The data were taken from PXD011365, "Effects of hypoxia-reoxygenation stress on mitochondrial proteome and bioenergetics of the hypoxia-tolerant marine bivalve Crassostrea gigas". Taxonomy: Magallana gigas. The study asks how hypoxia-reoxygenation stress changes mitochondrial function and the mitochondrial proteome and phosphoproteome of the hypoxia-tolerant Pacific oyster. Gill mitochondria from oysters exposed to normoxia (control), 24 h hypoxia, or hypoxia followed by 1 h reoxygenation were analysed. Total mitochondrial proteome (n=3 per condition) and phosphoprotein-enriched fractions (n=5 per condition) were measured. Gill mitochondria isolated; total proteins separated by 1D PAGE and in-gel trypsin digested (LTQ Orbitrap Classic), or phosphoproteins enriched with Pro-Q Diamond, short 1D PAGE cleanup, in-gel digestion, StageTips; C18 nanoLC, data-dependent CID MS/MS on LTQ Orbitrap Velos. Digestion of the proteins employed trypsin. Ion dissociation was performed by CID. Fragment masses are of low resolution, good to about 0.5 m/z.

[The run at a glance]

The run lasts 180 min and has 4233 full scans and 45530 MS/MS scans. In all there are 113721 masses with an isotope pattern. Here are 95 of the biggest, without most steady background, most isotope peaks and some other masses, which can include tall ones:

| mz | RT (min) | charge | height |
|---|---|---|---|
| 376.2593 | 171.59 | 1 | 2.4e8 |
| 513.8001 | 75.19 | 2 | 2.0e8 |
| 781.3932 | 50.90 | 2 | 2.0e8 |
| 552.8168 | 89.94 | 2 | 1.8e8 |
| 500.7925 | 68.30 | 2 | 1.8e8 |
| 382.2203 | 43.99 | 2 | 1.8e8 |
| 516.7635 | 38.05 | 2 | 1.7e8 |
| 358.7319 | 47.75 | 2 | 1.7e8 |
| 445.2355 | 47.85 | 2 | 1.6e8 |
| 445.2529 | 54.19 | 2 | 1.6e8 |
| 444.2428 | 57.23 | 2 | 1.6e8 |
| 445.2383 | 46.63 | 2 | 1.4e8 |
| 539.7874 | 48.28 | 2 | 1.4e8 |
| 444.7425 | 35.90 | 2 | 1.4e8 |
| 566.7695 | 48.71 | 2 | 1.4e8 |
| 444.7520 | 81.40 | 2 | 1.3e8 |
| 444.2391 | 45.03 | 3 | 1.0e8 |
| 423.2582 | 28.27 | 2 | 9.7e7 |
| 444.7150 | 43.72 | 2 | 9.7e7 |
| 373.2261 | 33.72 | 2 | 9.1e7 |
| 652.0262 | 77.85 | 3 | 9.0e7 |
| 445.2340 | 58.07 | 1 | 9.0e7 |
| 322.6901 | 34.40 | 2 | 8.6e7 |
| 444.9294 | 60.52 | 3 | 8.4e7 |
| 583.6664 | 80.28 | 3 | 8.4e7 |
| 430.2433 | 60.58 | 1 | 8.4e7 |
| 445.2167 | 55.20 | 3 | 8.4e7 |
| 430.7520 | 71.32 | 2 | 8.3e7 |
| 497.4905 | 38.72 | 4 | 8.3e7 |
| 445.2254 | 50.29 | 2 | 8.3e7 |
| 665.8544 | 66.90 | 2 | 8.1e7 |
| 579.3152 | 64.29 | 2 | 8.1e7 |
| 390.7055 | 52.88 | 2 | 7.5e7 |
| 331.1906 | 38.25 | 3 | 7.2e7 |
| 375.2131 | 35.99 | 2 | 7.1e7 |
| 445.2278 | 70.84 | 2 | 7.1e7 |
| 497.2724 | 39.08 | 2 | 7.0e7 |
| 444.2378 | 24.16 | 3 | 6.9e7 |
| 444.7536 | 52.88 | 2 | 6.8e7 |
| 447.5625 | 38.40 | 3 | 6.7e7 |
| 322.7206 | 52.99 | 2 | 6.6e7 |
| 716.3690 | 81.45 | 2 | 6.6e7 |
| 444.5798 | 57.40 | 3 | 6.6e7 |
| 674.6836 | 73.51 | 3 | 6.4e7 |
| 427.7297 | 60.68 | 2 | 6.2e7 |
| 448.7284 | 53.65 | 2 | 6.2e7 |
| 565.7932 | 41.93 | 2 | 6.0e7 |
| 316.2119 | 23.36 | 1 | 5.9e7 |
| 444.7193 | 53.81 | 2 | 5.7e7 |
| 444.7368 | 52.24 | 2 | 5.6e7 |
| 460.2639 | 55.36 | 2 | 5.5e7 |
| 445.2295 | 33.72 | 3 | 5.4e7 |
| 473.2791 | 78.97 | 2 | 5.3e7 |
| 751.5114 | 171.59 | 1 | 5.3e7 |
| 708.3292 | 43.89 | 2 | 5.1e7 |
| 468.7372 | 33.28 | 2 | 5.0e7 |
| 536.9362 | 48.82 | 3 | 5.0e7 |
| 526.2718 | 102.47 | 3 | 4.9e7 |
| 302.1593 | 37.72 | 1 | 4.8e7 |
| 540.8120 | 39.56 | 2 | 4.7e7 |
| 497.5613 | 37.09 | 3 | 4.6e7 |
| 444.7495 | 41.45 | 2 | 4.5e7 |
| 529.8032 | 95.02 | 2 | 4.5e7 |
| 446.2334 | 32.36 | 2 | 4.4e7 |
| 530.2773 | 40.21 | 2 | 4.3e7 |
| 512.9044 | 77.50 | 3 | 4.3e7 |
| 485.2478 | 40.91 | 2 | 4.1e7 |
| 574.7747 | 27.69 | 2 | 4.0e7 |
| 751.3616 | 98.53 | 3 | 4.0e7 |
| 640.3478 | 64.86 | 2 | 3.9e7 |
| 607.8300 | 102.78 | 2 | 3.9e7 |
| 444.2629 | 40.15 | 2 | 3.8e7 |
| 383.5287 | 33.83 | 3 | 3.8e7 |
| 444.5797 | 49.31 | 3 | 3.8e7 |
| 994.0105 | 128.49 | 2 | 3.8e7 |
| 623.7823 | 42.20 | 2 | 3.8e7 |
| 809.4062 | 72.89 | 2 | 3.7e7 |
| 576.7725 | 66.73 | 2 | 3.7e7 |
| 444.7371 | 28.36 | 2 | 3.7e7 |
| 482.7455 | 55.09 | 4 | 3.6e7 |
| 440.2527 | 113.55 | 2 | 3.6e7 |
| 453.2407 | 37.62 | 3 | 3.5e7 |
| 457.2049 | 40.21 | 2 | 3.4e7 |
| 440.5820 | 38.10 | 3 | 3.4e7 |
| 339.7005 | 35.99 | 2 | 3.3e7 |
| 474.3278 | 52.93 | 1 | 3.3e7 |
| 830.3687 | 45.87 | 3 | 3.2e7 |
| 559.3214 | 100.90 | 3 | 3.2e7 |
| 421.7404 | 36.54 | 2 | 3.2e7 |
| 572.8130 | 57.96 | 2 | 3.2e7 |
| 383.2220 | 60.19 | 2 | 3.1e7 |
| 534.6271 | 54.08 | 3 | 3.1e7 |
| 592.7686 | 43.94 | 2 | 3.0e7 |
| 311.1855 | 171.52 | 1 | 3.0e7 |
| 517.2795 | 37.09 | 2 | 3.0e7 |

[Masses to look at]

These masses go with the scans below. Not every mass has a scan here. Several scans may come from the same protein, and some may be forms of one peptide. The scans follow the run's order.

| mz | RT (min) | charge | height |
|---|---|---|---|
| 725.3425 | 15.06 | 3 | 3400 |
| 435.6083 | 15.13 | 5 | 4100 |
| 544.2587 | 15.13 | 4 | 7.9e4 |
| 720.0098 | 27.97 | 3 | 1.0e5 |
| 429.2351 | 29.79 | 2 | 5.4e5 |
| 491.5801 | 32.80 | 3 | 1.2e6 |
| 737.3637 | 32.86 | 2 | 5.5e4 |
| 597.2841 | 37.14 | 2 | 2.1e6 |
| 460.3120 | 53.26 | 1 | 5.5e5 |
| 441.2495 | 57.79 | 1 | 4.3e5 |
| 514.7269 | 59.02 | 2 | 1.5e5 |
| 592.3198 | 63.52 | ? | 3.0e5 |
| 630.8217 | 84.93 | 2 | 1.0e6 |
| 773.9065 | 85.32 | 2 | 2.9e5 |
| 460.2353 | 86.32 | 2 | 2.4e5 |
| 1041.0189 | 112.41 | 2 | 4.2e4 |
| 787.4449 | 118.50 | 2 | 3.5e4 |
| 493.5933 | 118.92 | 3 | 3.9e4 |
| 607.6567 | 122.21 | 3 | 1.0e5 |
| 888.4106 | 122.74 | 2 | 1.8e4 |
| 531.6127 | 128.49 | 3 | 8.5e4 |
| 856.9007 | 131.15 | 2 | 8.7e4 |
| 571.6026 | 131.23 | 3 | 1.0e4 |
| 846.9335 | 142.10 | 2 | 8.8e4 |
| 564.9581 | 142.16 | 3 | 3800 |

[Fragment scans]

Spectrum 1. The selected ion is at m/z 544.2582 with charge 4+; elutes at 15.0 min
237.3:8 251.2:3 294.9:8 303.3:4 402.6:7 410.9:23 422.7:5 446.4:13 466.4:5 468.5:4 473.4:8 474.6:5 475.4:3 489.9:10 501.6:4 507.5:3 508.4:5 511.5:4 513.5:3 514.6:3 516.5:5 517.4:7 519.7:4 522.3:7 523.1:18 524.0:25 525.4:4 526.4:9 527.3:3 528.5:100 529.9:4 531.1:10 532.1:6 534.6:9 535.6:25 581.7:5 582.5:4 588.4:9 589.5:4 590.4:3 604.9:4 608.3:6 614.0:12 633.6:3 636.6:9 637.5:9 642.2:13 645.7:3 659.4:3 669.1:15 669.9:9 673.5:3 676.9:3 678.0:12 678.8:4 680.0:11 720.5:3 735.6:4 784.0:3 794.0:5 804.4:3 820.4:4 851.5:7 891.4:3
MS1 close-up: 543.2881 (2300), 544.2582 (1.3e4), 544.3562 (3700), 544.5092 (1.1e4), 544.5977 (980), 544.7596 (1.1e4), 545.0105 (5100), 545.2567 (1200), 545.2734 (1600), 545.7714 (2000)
Proposed peptide: HLKDNPDQM[Oxidation]TSSSEDGIKR [very high, 99%]
Fragment matches: 303.3 is y2, 473.4 is y4, 588.4 is y5, 804.4 is y7, 891.4 is y8, 489.9 is y9²⁺, 614.0 is y11²⁺, 678.0 is y12²⁺, 784.0 is y14²⁺, 523.1 is y14³⁺, 680.0 is y18³⁺, 251.2 is b2, 608.3 is b5, 820.4 is b7, 410.9 is b7²⁺, 446.4 is y8²⁺ or y12-H2O³⁺, 642.2 is b11²⁺ or y17³⁺, 589.5 is y5 iso1

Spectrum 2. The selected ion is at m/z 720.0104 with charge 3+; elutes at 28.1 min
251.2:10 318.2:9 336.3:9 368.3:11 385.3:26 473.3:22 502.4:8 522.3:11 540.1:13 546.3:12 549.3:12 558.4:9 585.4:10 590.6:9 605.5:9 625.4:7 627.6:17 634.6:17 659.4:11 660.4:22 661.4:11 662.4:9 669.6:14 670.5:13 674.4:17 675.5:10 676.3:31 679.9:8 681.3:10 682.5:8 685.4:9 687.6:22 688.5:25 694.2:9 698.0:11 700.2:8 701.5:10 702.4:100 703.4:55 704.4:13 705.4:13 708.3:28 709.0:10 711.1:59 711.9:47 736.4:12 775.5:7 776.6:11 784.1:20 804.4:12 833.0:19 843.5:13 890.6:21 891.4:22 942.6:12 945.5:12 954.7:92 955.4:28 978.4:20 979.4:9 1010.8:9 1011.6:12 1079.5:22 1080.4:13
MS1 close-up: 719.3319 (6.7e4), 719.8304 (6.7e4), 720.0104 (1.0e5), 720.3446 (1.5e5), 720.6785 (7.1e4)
Compared with scan 1, the neutral mass is about 15.99 Da lighter. Shared peaks include scan 1's b2, y4, y7 and y8.
Proposed peptide: HLKDNPDQMTSSSEDGIKR [very high, 99%]
Fragment matches: 473.3 is y4, 804.4 is y7, 891.4 is y8, 978.4 is y9, 833.0 is y15²⁺, 890.6 is y16²⁺, 954.7 is y17²⁺, 251.2 is b2, 705.4 is b6, 843.5 is b15²⁺, 625.4 is b11-H2O²⁺, 1079.5 is y10 or b9, 979.4 is y9 iso1

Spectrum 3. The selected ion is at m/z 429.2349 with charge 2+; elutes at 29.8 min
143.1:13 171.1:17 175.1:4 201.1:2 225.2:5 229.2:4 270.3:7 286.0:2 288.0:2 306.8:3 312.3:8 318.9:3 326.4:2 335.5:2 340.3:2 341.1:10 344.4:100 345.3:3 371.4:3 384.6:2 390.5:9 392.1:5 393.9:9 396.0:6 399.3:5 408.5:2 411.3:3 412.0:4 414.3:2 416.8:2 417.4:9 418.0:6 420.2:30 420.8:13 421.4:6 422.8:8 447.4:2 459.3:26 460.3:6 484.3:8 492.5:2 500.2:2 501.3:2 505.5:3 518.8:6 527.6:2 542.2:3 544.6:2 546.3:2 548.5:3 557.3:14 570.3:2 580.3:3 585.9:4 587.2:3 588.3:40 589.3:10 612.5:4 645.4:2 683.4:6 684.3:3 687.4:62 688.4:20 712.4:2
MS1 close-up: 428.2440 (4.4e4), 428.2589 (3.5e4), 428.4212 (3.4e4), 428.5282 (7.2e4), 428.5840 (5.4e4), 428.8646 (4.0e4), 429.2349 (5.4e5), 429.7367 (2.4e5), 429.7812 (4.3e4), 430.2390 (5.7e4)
Proposed peptide: AVVEFHR [very high, 99%]
Fragment matches: 175.1 is y1, 312.3 is y2, 459.3 is y3, 588.3 is y4, 687.4 is y5, 344.4 is y5²⁺, 393.9 is y6²⁺, 171.1 is b2, 270.3 is b3, 399.3 is b4, 683.4 is b6, 570.3 is y4-H2O, 143.1 is a2, 420.2 is p-H2O²⁺, 460.3 is y3 iso1, 589.3 is y4 iso1, 684.3 is b6 iso1, 688.4 is y5 iso1

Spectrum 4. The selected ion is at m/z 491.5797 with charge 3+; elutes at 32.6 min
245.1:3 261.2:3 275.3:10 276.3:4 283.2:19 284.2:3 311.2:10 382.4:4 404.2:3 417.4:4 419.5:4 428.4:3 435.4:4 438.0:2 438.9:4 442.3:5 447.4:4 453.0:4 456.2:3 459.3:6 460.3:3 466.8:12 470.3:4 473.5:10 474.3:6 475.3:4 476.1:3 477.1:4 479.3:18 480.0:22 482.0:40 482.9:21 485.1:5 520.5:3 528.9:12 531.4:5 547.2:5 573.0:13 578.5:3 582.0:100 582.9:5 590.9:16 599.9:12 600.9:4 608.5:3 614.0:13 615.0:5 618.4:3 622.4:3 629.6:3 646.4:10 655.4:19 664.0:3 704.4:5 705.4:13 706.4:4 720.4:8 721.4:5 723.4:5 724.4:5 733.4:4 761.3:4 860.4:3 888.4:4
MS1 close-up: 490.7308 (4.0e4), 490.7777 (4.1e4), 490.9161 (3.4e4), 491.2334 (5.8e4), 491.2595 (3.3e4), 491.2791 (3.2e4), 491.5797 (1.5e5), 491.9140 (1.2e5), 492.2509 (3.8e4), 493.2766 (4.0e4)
Proposed peptide: YFTEAKDEVDKK [very high, 99%]
Fragment matches: 275.3 is y2, 618.4 is y5, 733.4 is y6, 466.8 is y8²⁺, 531.4 is y9²⁺, 582.0 is y10²⁺, 311.2 is b2, 599.9 is b10²⁺, 573.0 is y10-H2O²⁺, 646.4 is y11-H2O²⁺, 590.9 is b10-H2O²⁺, 283.2 is a2

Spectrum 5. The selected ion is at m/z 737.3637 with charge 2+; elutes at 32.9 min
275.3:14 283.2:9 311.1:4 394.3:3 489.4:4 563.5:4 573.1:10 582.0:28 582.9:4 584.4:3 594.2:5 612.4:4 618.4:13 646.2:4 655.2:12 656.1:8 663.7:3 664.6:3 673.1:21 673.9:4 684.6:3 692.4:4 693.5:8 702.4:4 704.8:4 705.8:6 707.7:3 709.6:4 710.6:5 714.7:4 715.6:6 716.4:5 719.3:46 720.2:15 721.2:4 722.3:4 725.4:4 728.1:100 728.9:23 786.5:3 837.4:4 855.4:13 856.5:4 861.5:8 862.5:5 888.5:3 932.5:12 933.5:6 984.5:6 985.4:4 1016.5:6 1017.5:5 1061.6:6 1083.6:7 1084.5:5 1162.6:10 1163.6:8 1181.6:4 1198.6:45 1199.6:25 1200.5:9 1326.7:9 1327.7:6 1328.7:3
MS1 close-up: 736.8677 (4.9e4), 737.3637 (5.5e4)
Proposed peptide: YFTEAKDEVDKK as its M+1 isotope [high, 90%]
Fragment matches: 275.3 is y2, 489.4 is y4, 618.4 is y5, 861.5 is y7, 932.5 is y8, 1061.6 is y9, 1162.6 is y10, 582.0 is y10²⁺, 311.1 is b2, 612.4 is b5, 855.4 is b7, 984.5 is b8, 1083.6 is b9, 1198.6 is b10, 1326.7 is b11, 573.1 is y10-H2O²⁺, 394.3 is b3-H2O, 594.2 is b5-H2O, 837.4 is b7-H2O, 1181.6 is b10-NH3, 283.2 is a2, 584.4 is a5, 728.1 is p-H2O²⁺, 856.5 is b7 iso1, 862.5 is y7 iso1, 933.5 is y8 iso1, 985.4 is b8 iso1, 1084.5 is b9 iso1, 1163.6 is y10 iso1, 1199.6 is b10 iso1, 1327.7 is b11 iso1

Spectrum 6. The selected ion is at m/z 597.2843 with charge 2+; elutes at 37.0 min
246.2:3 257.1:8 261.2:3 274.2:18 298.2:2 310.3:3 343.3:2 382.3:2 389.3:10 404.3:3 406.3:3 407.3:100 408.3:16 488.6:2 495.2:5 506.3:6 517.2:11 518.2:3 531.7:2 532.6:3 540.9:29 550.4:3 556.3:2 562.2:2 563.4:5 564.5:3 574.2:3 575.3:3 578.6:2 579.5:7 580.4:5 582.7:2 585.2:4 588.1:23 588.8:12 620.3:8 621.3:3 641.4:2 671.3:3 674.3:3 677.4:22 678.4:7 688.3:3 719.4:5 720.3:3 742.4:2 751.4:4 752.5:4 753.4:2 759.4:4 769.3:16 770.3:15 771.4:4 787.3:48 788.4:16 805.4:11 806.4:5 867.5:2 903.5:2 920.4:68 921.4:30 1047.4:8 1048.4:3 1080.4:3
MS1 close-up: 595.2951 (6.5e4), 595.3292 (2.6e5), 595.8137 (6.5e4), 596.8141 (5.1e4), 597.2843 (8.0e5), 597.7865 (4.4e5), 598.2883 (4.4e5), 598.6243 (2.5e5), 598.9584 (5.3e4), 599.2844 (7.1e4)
Proposed peptide: LC[Carbamidomethyl]DQGGGVPYK [very high, 99%]
Fragment matches: 310.3 is y2, 407.3 is y3, 506.3 is y4, 563.4 is y5, 620.3 is y6, 677.4 is y7, 805.4 is y8, 920.4 is y9, 1080.4 is y10, 540.9 is y10²⁺, 274.2 is b2, 517.2 is b4, 574.2 is b5, 688.3 is b7, 787.3 is b8, 1047.4 is b10, 903.5 is y9-NH3, 556.3 is b5-H2O, 671.3 is b7-NH3, 769.3 is b8-H2O, 867.5 is b9-NH3, 246.2 is a2, 389.3 is b3 or y3-H2O, 588.1 is p-H2O²⁺, 408.3 is y3 iso1, 518.2 is b4 iso1, 621.3 is y6 iso1, 678.4 is y7 iso1, 806.4 is y8 iso1, 921.4 is y9 iso1, 1048.4 is b10 iso1

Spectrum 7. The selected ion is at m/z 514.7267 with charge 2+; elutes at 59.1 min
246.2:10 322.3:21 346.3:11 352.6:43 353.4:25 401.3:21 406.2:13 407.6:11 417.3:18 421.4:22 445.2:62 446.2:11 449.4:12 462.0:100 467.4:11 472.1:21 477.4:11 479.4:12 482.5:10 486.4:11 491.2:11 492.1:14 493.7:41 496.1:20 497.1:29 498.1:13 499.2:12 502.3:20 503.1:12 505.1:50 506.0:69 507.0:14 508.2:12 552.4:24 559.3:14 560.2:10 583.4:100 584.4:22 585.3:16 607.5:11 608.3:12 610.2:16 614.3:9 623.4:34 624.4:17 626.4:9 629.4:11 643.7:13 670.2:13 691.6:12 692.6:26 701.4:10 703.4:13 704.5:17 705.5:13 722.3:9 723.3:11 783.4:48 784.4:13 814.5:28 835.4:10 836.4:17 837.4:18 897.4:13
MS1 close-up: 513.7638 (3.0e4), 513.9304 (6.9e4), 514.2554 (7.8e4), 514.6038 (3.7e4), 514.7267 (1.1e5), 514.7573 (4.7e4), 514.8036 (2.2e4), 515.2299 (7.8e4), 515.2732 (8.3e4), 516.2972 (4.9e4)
Proposed peptide: MNC[Carbamidomethyl]AMVFR [very high, 99%]
Fragment matches: 322.3 is y2, 421.4 is y3, 552.4 is y4, 623.4 is y5, 783.4 is y6, 897.4 is y7, 449.4 is y7²⁺, 246.2 is b2, 406.2 is b3, 608.3 is b5, 836.4 is b7-H2O, 506.0 is p-H2O²⁺, 624.4 is y5 iso1, 784.4 is y6 iso1

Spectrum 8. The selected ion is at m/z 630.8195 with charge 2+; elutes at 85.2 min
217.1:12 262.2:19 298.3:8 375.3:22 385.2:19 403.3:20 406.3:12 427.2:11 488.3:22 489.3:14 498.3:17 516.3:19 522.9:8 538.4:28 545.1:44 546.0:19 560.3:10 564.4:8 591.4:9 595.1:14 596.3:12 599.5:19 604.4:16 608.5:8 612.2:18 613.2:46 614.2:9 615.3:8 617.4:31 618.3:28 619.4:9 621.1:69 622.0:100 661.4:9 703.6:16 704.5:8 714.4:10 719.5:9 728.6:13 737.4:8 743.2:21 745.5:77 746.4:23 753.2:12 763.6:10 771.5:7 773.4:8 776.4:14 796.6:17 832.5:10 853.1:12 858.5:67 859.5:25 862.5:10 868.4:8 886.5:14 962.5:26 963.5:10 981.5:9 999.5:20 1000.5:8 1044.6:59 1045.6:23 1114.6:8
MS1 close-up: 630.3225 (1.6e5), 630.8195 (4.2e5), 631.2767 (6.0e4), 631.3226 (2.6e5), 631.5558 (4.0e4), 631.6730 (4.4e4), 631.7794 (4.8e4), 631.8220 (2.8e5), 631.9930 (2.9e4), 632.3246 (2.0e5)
Proposed peptide: TDGEIQELIDK [very high, 99%]
Fragment matches: 262.2 is y2, 375.3 is y3, 488.3 is y4, 617.4 is y5, 745.5 is y6, 858.5 is y7, 1044.6 is y9, 522.9 is y9²⁺, 217.1 is b2, 403.3 is b4, 516.3 is b5, 773.4 is b7, 886.5 is b8, 999.5 is b9, 1114.6 is b10, 385.2 is b4-H2O, 498.3 is b5-H2O, 868.4 is b8-H2O, 981.5 is b9-H2O, 622.0 is p-H2O²⁺, 746.4 is y6 iso1, 859.5 is y7 iso1, 1000.5 is b9 iso1, 1045.6 is y9 iso1

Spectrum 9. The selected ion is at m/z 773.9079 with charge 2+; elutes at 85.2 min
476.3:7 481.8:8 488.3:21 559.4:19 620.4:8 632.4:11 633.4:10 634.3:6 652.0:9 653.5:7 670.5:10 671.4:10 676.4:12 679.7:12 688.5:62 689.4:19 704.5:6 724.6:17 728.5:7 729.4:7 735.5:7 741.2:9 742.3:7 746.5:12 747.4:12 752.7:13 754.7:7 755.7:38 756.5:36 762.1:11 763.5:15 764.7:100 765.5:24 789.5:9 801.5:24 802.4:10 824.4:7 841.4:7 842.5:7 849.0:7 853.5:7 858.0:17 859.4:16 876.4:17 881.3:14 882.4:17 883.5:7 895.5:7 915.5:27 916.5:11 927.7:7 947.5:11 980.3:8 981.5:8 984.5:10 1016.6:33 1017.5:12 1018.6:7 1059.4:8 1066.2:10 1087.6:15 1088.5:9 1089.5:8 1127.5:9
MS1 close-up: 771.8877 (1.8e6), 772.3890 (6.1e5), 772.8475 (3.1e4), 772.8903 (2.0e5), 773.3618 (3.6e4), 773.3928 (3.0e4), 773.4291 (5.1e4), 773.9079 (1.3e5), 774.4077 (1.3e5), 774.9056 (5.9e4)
Proposed peptide: GTADIAAASLTVTAER [high, 90%]
Fragment matches: 476.3 is y4, 676.4 is y6, 789.5 is y7, 876.4 is y8, 947.5 is y9, 671.4 is b8, 859.4 is y8-NH3, 653.5 is b8-H2O, 853.5 is b10-H2O, 764.7 is p-H2O²⁺

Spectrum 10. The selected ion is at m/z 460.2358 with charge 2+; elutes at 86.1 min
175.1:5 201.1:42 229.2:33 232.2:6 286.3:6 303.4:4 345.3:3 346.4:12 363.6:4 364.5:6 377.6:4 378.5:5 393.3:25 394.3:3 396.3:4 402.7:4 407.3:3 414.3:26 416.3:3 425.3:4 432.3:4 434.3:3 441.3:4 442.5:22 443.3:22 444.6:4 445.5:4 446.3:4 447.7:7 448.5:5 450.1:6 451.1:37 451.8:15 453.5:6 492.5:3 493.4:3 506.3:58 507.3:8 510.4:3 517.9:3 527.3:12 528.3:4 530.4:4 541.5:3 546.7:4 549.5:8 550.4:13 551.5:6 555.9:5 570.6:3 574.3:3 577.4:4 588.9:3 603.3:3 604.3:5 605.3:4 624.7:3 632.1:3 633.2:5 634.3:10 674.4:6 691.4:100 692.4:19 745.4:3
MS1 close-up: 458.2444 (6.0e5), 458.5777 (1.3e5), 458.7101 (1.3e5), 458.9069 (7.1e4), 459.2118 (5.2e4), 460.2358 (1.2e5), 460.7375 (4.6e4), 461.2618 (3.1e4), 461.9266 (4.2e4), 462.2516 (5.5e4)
Proposed peptide: not identified

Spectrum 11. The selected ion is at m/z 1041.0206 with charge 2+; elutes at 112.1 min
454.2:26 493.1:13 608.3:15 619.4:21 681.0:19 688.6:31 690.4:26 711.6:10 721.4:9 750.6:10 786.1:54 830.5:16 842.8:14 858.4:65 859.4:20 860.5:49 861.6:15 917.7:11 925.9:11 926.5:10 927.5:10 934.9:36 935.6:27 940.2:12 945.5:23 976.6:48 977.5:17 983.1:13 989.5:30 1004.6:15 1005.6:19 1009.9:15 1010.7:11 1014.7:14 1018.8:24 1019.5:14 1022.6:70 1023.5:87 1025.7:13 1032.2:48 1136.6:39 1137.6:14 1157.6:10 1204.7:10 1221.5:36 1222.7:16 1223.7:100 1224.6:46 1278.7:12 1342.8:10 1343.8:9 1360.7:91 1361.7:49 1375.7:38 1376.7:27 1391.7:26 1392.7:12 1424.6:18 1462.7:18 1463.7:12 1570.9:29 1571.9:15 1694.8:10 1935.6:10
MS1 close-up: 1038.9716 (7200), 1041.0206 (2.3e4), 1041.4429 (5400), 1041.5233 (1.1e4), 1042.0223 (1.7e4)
Proposed peptide: [Gln->pyro-Glu]-QTPSNPIHSFEGLASQSGIK [very high, 99%]
Fragment matches: 619.4 is y6, 690.4 is y7, 860.5 is y9, 989.5 is y10, 1136.6 is y11, 1223.7 is y12, 1360.7 is y13, 681.0 is y13²⁺, 1570.9 is y15, 786.1 is y15²⁺, 934.9 is y18²⁺, 608.3 is b6, 721.4 is b7, 858.4 is b8, 945.5 is b9, 1221.5 is b11, 1278.7 is b12, 1391.7 is b13, 1462.7 is b14, 976.6 is y19-H2O²⁺, 830.5 is a8, 1032.2 is p-H2O²⁺, 859.4 is b8 iso1, 861.6 is y9 iso1, 1137.6 is y11 iso1, 1222.7 is b11 iso1, 1224.6 is y12 iso1, 1361.7 is y13 iso1, 1392.7 is b13 iso1, 1463.7 is b14 iso1, 1571.9 is y15 iso1

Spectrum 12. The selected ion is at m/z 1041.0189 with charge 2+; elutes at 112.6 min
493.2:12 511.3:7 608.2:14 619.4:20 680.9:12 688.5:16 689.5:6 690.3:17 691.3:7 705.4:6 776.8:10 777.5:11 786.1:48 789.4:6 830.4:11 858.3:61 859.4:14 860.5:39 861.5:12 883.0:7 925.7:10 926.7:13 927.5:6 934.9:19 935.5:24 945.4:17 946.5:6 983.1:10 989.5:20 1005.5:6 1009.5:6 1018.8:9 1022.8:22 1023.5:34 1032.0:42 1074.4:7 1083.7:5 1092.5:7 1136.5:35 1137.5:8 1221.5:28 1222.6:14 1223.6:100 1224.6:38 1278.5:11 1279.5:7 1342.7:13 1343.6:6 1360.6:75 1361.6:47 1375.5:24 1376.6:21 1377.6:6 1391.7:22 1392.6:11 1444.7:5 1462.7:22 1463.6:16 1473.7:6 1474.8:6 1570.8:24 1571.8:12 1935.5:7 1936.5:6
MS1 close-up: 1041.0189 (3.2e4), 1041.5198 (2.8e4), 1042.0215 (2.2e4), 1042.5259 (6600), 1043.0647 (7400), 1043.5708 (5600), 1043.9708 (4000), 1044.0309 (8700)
The same precursor as scan 11. Recurring here: that scan's y10, y11, y12, y13, y13²⁺, y15, y15²⁺ and y18²⁺.
Proposed peptide: [Gln->pyro-Glu]-QTPSNPIHSFEGLASQSGIK [very high, 99%]
Fragment matches: 619.4 is y6, 690.3 is y7, 860.5 is y9, 989.5 is y10, 1136.5 is y11, 1223.6 is y12, 1360.6 is y13, 680.9 is y13²⁺, 1473.7 is y14, 1570.8 is y15, 786.1 is y15²⁺, 934.9 is y18²⁺, 511.3 is b5, 608.2 is b6, 858.3 is b8, 945.4 is b9, 1092.5 is b10, 1221.5 is b11, 1278.5 is b12, 1391.7 is b13, 1462.7 is b14, 883.0 is b17²⁺, 493.2 is b5-H2O, 1074.4 is b10-H2O, 1444.7 is b14-H2O, 830.4 is a8 or b16-H2O²⁺, 1032.0 is p-H2O²⁺, 691.3 is y7 iso1, 859.4 is b8 iso1, 861.5 is y9 iso1, 946.5 is b9 iso1, 1137.5 is y11 iso1, 1222.6 is b11 iso1, 1224.6 is y12 iso1, 1279.5 is b12 iso1, 1361.6 is y13 iso1, 1392.6 is b13 iso1, 1463.6 is b14 iso1, 1474.8 is y14 iso1, 1571.8 is y15 iso1

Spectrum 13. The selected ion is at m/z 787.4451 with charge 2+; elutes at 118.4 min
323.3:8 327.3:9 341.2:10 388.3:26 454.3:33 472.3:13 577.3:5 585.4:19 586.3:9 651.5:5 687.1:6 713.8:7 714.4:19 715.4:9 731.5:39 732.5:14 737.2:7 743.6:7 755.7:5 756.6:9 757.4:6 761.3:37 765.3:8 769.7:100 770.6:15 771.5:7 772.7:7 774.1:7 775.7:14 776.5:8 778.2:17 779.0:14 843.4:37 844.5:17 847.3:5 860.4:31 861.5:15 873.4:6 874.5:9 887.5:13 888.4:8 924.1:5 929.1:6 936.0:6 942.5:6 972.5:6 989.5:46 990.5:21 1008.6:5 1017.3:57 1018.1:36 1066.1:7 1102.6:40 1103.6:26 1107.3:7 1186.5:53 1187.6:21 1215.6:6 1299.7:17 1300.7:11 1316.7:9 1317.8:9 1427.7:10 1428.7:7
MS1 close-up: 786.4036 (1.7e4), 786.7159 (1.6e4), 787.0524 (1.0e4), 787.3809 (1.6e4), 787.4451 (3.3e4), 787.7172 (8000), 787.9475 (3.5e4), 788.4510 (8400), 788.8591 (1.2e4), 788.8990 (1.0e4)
Proposed peptide: [Carbamidomethyl]-VTTILEEPFVIQK [moderate, 75%] / something unlisted [very low, 25%]
Fragment matches: 388.3 is y3, 731.5 is y6, 860.4 is y7, 989.5 is y8, 1102.6 is y9, 1215.6 is y10, 1316.7 is y11, 472.3 is b4, 585.4 is b5, 714.4 is b6, 843.4 is b7, 1186.5 is b10, 1299.7 is b11, 1427.7 is b12, 972.5 is y8-NH3, 341.2 is b3-H2O, 454.3 is b4-H2O, 586.3 is b5 iso1, 715.4 is b6 iso1, 732.5 is y6 iso1, 844.5 is b7 iso1, 861.5 is y7 iso1, 990.5 is y8 iso1, 1103.6 is y9 iso1, 1187.6 is b10 iso1, 1300.7 is b11 iso1, 1317.8 is y11 iso1, 1428.7 is b12 iso1

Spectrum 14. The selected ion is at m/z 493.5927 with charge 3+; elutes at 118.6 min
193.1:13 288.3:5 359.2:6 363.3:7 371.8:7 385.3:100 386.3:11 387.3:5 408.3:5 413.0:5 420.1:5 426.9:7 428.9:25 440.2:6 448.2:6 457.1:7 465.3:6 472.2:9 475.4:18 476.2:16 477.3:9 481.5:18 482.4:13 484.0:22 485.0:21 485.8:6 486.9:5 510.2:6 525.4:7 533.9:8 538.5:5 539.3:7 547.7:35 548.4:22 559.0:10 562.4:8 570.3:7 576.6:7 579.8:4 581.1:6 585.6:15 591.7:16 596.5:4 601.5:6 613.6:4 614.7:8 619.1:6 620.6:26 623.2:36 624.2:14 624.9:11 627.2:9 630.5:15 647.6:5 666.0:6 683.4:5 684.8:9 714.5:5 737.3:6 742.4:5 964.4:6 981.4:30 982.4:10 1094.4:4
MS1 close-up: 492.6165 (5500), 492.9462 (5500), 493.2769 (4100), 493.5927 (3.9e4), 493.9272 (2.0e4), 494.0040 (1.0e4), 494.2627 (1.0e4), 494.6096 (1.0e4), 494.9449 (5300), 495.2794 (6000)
Proposed peptide: SFQFLNDEIPIR [very high, 99%]
Fragment matches: 288.3 is y2, 385.3 is y3, 193.1 is y3²⁺, 627.2 is y5, 742.4 is y6, 371.8 is y6²⁺, 428.9 is y7²⁺, 559.0 is y9²⁺, 510.2 is b4, 737.3 is b6, 981.4 is b8, 1094.4 is b9, 547.7 is b9²⁺, 596.5 is b10²⁺, 623.2 is b5 or y10²⁺, 386.3 is y3 iso1, 982.4 is b8 iso1

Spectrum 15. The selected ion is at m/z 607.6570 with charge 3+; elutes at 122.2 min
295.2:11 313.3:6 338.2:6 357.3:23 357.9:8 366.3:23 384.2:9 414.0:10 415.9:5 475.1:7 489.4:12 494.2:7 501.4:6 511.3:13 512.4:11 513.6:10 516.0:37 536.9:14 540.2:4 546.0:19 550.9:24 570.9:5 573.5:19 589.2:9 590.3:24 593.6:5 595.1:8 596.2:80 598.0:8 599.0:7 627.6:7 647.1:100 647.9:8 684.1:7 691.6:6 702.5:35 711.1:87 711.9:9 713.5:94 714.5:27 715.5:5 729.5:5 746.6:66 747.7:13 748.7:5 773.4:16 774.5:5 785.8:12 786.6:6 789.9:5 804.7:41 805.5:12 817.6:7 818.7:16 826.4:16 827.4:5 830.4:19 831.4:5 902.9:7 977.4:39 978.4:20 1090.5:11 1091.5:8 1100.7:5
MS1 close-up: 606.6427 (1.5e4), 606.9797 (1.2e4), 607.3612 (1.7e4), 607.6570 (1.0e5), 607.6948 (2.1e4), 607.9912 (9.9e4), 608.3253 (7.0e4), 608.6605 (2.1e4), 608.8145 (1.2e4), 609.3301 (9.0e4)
Proposed peptide: QGGSAQFDGFIPDLLKK [very high, 99%]
Fragment matches: 501.4 is y4, 713.5 is y6, 357.3 is y6²⁺, 826.4 is y7, 414.0 is y7²⁺, 516.0 is y9²⁺, 573.5 is y10²⁺, 647.1 is y11²⁺, 711.1 is y12²⁺, 746.6 is y13²⁺, 789.9 is y14²⁺, 818.7 is y15²⁺, 384.2 is b5-NH3, 511.3 is b6-H2O, 773.4 is b8-H2O, 830.4 is b9-H2O, 977.4 is b10-H2O, 489.4 is b10-H2O²⁺, 1090.5 is b11-H2O, 546.0 is b11-H2O²⁺ or y15³⁺, 714.5 is y6 iso1, 774.5 is b8-H2O iso1, 827.4 is y7 iso1, 978.4 is b10-H2O iso1, 1091.5 is b11-H2O iso1

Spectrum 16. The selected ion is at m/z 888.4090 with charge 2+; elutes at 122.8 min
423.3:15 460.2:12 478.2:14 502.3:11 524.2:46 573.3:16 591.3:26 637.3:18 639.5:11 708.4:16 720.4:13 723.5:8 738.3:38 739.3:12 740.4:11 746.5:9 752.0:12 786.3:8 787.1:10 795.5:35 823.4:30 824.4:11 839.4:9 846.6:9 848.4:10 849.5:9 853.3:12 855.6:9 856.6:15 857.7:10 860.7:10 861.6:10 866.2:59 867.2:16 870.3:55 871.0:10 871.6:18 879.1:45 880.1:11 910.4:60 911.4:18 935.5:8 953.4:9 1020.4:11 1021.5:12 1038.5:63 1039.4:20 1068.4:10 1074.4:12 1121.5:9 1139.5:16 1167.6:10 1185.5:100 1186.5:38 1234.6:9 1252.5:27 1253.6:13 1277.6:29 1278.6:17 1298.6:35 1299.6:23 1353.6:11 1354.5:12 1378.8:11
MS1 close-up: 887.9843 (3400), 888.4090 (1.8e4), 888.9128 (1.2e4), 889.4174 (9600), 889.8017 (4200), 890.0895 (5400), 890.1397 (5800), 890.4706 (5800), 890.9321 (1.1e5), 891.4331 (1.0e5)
Proposed peptide: DASGFLFQSDALTM[Oxidation]EK [very high, 99%]
Fragment matches: 423.3 is y3, 524.2 is y4, 637.3 is y5, 708.4 is y6, 823.4 is y7, 910.4 is y8, 1038.5 is y9, 1185.5 is y10, 1298.6 is y11, 723.5 is y12²⁺, 752.0 is y13²⁺, 795.5 is y14²⁺, 478.2 is b5, 591.3 is b6, 738.3 is b7, 953.4 is b9, 1068.4 is b10, 1139.5 is b11, 1252.5 is b12, 1353.6 is b13, 1020.4 is y9-H2O, 1021.5 is y9-NH3, 786.3 is y14-H2O²⁺, 460.2 is b5-H2O, 573.3 is b6-H2O, 720.4 is b7-H2O, 848.4 is b8-H2O, 1121.5 is b11-H2O, 1234.6 is b12-H2O, 879.1 is p-H2O²⁺, 739.3 is b7 iso1, 824.4 is y7 iso1, 911.4 is y8 iso1, 1039.4 is y9 iso1, 1186.5 is y10 iso1, 1253.6 is b12 iso1, 1299.6 is y11 iso1

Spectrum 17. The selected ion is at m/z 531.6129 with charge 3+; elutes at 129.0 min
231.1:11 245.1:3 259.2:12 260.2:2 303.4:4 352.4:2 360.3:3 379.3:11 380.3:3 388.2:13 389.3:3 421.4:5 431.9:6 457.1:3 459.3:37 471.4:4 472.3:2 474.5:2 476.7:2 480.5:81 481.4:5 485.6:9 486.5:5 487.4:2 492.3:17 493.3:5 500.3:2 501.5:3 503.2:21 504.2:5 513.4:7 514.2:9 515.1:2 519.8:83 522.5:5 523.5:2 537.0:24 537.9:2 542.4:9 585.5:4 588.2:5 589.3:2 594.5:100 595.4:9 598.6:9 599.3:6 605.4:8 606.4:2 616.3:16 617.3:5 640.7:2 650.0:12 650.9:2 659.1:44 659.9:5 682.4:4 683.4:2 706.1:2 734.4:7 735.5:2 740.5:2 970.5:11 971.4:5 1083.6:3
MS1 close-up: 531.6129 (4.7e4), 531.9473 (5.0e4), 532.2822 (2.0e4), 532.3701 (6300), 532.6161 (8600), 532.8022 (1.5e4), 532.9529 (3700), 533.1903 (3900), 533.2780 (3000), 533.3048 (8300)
Proposed peptide: EFEDLPKELLTMK [very high, 99%]
Fragment matches: 379.3 is y3, 492.3 is y4, 605.4 is y5, 303.4 is y5²⁺, 734.4 is y6, 431.9 is y7²⁺, 480.5 is y8²⁺, 537.0 is y9²⁺, 594.5 is y10²⁺, 659.1 is y11²⁺, 259.2 is b2-H2O, 388.2 is b3-H2O, 503.2 is b4-H2O, 616.3 is b5-H2O, 970.5 is b8-H2O, 485.6 is b8-H2O²⁺, 1083.6 is b9-H2O, 542.4 is b9-H2O²⁺, 380.3 is y3 iso1, 389.3 is b3-H2O iso1, 493.3 is y4 iso1, 504.2 is b4-H2O iso1, 606.4 is y5 iso1, 617.3 is b5-H2O iso1, 735.5 is y6 iso1, 971.4 is b8-H2O iso1

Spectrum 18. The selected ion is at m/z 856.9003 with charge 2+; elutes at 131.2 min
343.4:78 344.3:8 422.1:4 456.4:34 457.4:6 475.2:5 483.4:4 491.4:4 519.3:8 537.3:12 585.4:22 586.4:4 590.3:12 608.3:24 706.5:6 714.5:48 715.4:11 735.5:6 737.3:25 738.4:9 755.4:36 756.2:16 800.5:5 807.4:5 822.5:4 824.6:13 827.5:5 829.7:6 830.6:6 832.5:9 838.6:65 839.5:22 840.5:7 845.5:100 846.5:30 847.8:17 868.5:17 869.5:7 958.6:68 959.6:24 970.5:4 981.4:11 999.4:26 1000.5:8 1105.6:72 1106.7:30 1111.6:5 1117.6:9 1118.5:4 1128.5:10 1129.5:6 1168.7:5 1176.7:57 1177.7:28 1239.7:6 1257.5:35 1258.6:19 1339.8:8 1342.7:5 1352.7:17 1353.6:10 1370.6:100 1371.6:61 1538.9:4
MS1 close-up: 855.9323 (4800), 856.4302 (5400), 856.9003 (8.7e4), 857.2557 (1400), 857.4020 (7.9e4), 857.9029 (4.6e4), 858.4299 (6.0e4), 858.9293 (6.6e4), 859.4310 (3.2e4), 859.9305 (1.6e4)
Proposed peptide: DSGGGYAFIMEEIPAR [very high, 99%]
Fragment matches: 343.4 is y3, 456.4 is y4, 585.4 is y5, 714.5 is y6, 845.5 is y7, 958.6 is y8, 1105.6 is y9, 1176.7 is y10, 1339.8 is y11, 537.3 is b6, 608.3 is b7, 755.4 is b8, 868.5 is b9, 999.4 is b10, 1128.5 is b11, 1257.5 is b12, 1370.6 is b13, 1538.9 is b15, 827.5 is y7-H2O, 519.3 is b6-H2O, 590.3 is b7-H2O, 737.3 is b8-H2O, 981.4 is b10-H2O, 1239.7 is b12-H2O, 1352.7 is b13-H2O, 1342.7 is a13, 847.8 is p-H2O²⁺, 457.4 is y4 iso1, 586.4 is y5 iso1, 715.4 is y6 iso1, 738.4 is b8-H2O iso1, 756.2 is b8 iso1, 846.5 is y7 iso1, 869.5 is b9 iso1, 959.6 is y8 iso1, 1000.5 is b10 iso1, 1106.7 is y9 iso1, 1129.5 is b11 iso1, 1177.7 is y10 iso1, 1258.6 is b12 iso1, 1353.6 is b13-H2O iso1, 1371.6 is b13 iso1

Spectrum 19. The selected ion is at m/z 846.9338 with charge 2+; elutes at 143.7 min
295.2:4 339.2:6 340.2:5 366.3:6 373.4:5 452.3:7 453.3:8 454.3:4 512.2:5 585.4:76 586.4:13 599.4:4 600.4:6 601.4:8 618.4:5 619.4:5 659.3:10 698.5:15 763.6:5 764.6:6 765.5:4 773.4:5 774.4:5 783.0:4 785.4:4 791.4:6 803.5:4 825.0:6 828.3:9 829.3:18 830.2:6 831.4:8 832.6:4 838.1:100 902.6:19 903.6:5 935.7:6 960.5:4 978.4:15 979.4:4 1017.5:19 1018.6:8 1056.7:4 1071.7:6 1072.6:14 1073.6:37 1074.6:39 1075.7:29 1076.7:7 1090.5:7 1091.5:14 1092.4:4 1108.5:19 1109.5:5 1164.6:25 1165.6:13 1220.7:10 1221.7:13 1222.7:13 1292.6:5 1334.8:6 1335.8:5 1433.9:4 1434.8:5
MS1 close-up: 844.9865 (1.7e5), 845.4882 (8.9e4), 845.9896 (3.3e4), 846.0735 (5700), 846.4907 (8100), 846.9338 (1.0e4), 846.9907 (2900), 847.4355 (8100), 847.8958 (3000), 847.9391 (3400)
Compared with scan 15, the neutral mass is about 128.10 Da lighter. Moved by the same mass: that scan's y4 to 373.4 (y3 here), y6 to 585.4 (y5 here), y7 to 698.5 (y6 here).
Proposed peptide: QGGSAQFDGFIPDLLK [very high, 99%]
Fragment matches: 373.4 is y3, 585.4 is y5, 698.5 is y6, 902.6 is y8, 1017.5 is y9, 1164.6 is y10, 783.0 is y15²⁺, 791.4 is b8, 1108.5 is b11, 512.2 is b6-NH3, 659.3 is b7-NH3, 773.4 is b8-H2O, 831.4 is b9-NH3, 978.4 is b10-NH3, 1090.5 is b11-H2O, 1091.5 is b11-NH3, 838.1 is p-H2O²⁺, 586.4 is y5 iso1, 832.6 is b9-NH3 iso1, 903.6 is y8 iso1, 979.4 is b10-NH3 iso1, 1018.6 is y9 iso1, 1092.4 is b11-NH3 iso1, 1109.5 is b11 iso1, 1165.6 is y10 iso1

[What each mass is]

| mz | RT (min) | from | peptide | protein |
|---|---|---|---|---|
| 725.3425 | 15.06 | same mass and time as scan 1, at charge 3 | HLKDNPDQM[Oxidation]TSSSEDGIKR | Uncharacterized protein (A0A8W8IL47) |
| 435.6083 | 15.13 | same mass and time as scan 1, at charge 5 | HLKDNPDQM[Oxidation]TSSSEDGIKR | Uncharacterized protein (A0A8W8IL47) |
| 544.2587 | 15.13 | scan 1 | HLKDNPDQM[Oxidation]TSSSEDGIKR | Uncharacterized protein (A0A8W8IL47) |
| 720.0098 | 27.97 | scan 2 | HLKDNPDQMTSSSEDGIKR | Uncharacterized protein (A0A8W8IL47) |
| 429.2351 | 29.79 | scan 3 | AVVEFHR | Protein-serine/threonine kinase (K1RCH3) |
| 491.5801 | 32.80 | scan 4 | YFTEAKDEVDKK | Uncharacterized protein (A0A8W8IL47) |
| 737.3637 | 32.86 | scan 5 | YFTEAKDEVDKK as its M+1 isotope | Uncharacterized protein (A0A8W8IL47) |
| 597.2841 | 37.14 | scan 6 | LC[Carbamidomethyl]DQGGGVPYK | Protein-serine/threonine kinase (K1RCH3) |
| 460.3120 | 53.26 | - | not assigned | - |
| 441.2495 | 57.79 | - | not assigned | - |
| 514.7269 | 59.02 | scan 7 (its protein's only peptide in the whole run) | MNC[Carbamidomethyl]AMVFR | glutathione transferase (K1QGW8) (rests on one peptide) |
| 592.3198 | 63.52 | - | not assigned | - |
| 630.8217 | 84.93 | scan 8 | TDGEIQELIDK | Uncharacterized protein (A0A8W8IL47) |
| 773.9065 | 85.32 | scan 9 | GTADIAAASLTVTAER | Uncharacterized protein (A0A8W8IL47) |
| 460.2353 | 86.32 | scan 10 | not assigned | - |
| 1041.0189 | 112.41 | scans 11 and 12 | [Gln->pyro-Glu]-QTPSNPIHSFEGLASQSGIK | Uncharacterized protein (A0A8W8IL47) |
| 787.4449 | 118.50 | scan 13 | [Carbamidomethyl]-VTTILEEPFVIQK (uncertain) | Uncharacterized protein (A0A8W8IL47), if the peptide is right |
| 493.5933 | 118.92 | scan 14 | SFQFLNDEIPIR | Protein-serine/threonine kinase (K1RCH3) |
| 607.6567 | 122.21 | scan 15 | QGGSAQFDGFIPDLLKK | Uncharacterized protein (A0A8W8IL47) |
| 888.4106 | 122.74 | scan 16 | DASGFLFQSDALTM[Oxidation]EK | Uncharacterized protein (A0A8W8IL47) |
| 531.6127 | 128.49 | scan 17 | EFEDLPKELLTMK | Protein-serine/threonine kinase (K1RCH3) |
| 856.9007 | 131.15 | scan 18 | DSGGGYAFIMEEIPAR | Uncharacterized protein (A0A8W8IL47) |
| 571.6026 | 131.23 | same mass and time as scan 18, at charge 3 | DSGGGYAFIMEEIPAR | Uncharacterized protein (A0A8W8IL47) |
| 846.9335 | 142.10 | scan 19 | QGGSAQFDGFIPDLLK | Uncharacterized protein (A0A8W8IL47) |
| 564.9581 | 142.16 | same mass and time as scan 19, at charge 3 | QGGSAQFDGFIPDLLK | Uncharacterized protein (A0A8W8IL47) |

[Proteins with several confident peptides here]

- Scans 1, 2, 4, 5, 8, 9, 11, 12, 15, 16, 18 and 19: 9 peptides of Uncharacterized protein (A0A8W8IL47, Magallana gigas). These scans cover residues 40-56, 94-109, 248-267, 279-290, 294-312, 315-330, 375-385 and 413-428 of its 480 residues. Scan 13 may belong here too.
- Scans 3, 6, 14 and 17: 4 peptides of Protein-serine/threonine kinase (CGI_10016563, K1RCH3, Magallana gigas). These scans cover residues 49-60, 67-79, 254-260 and 283-293 of its 438 residues.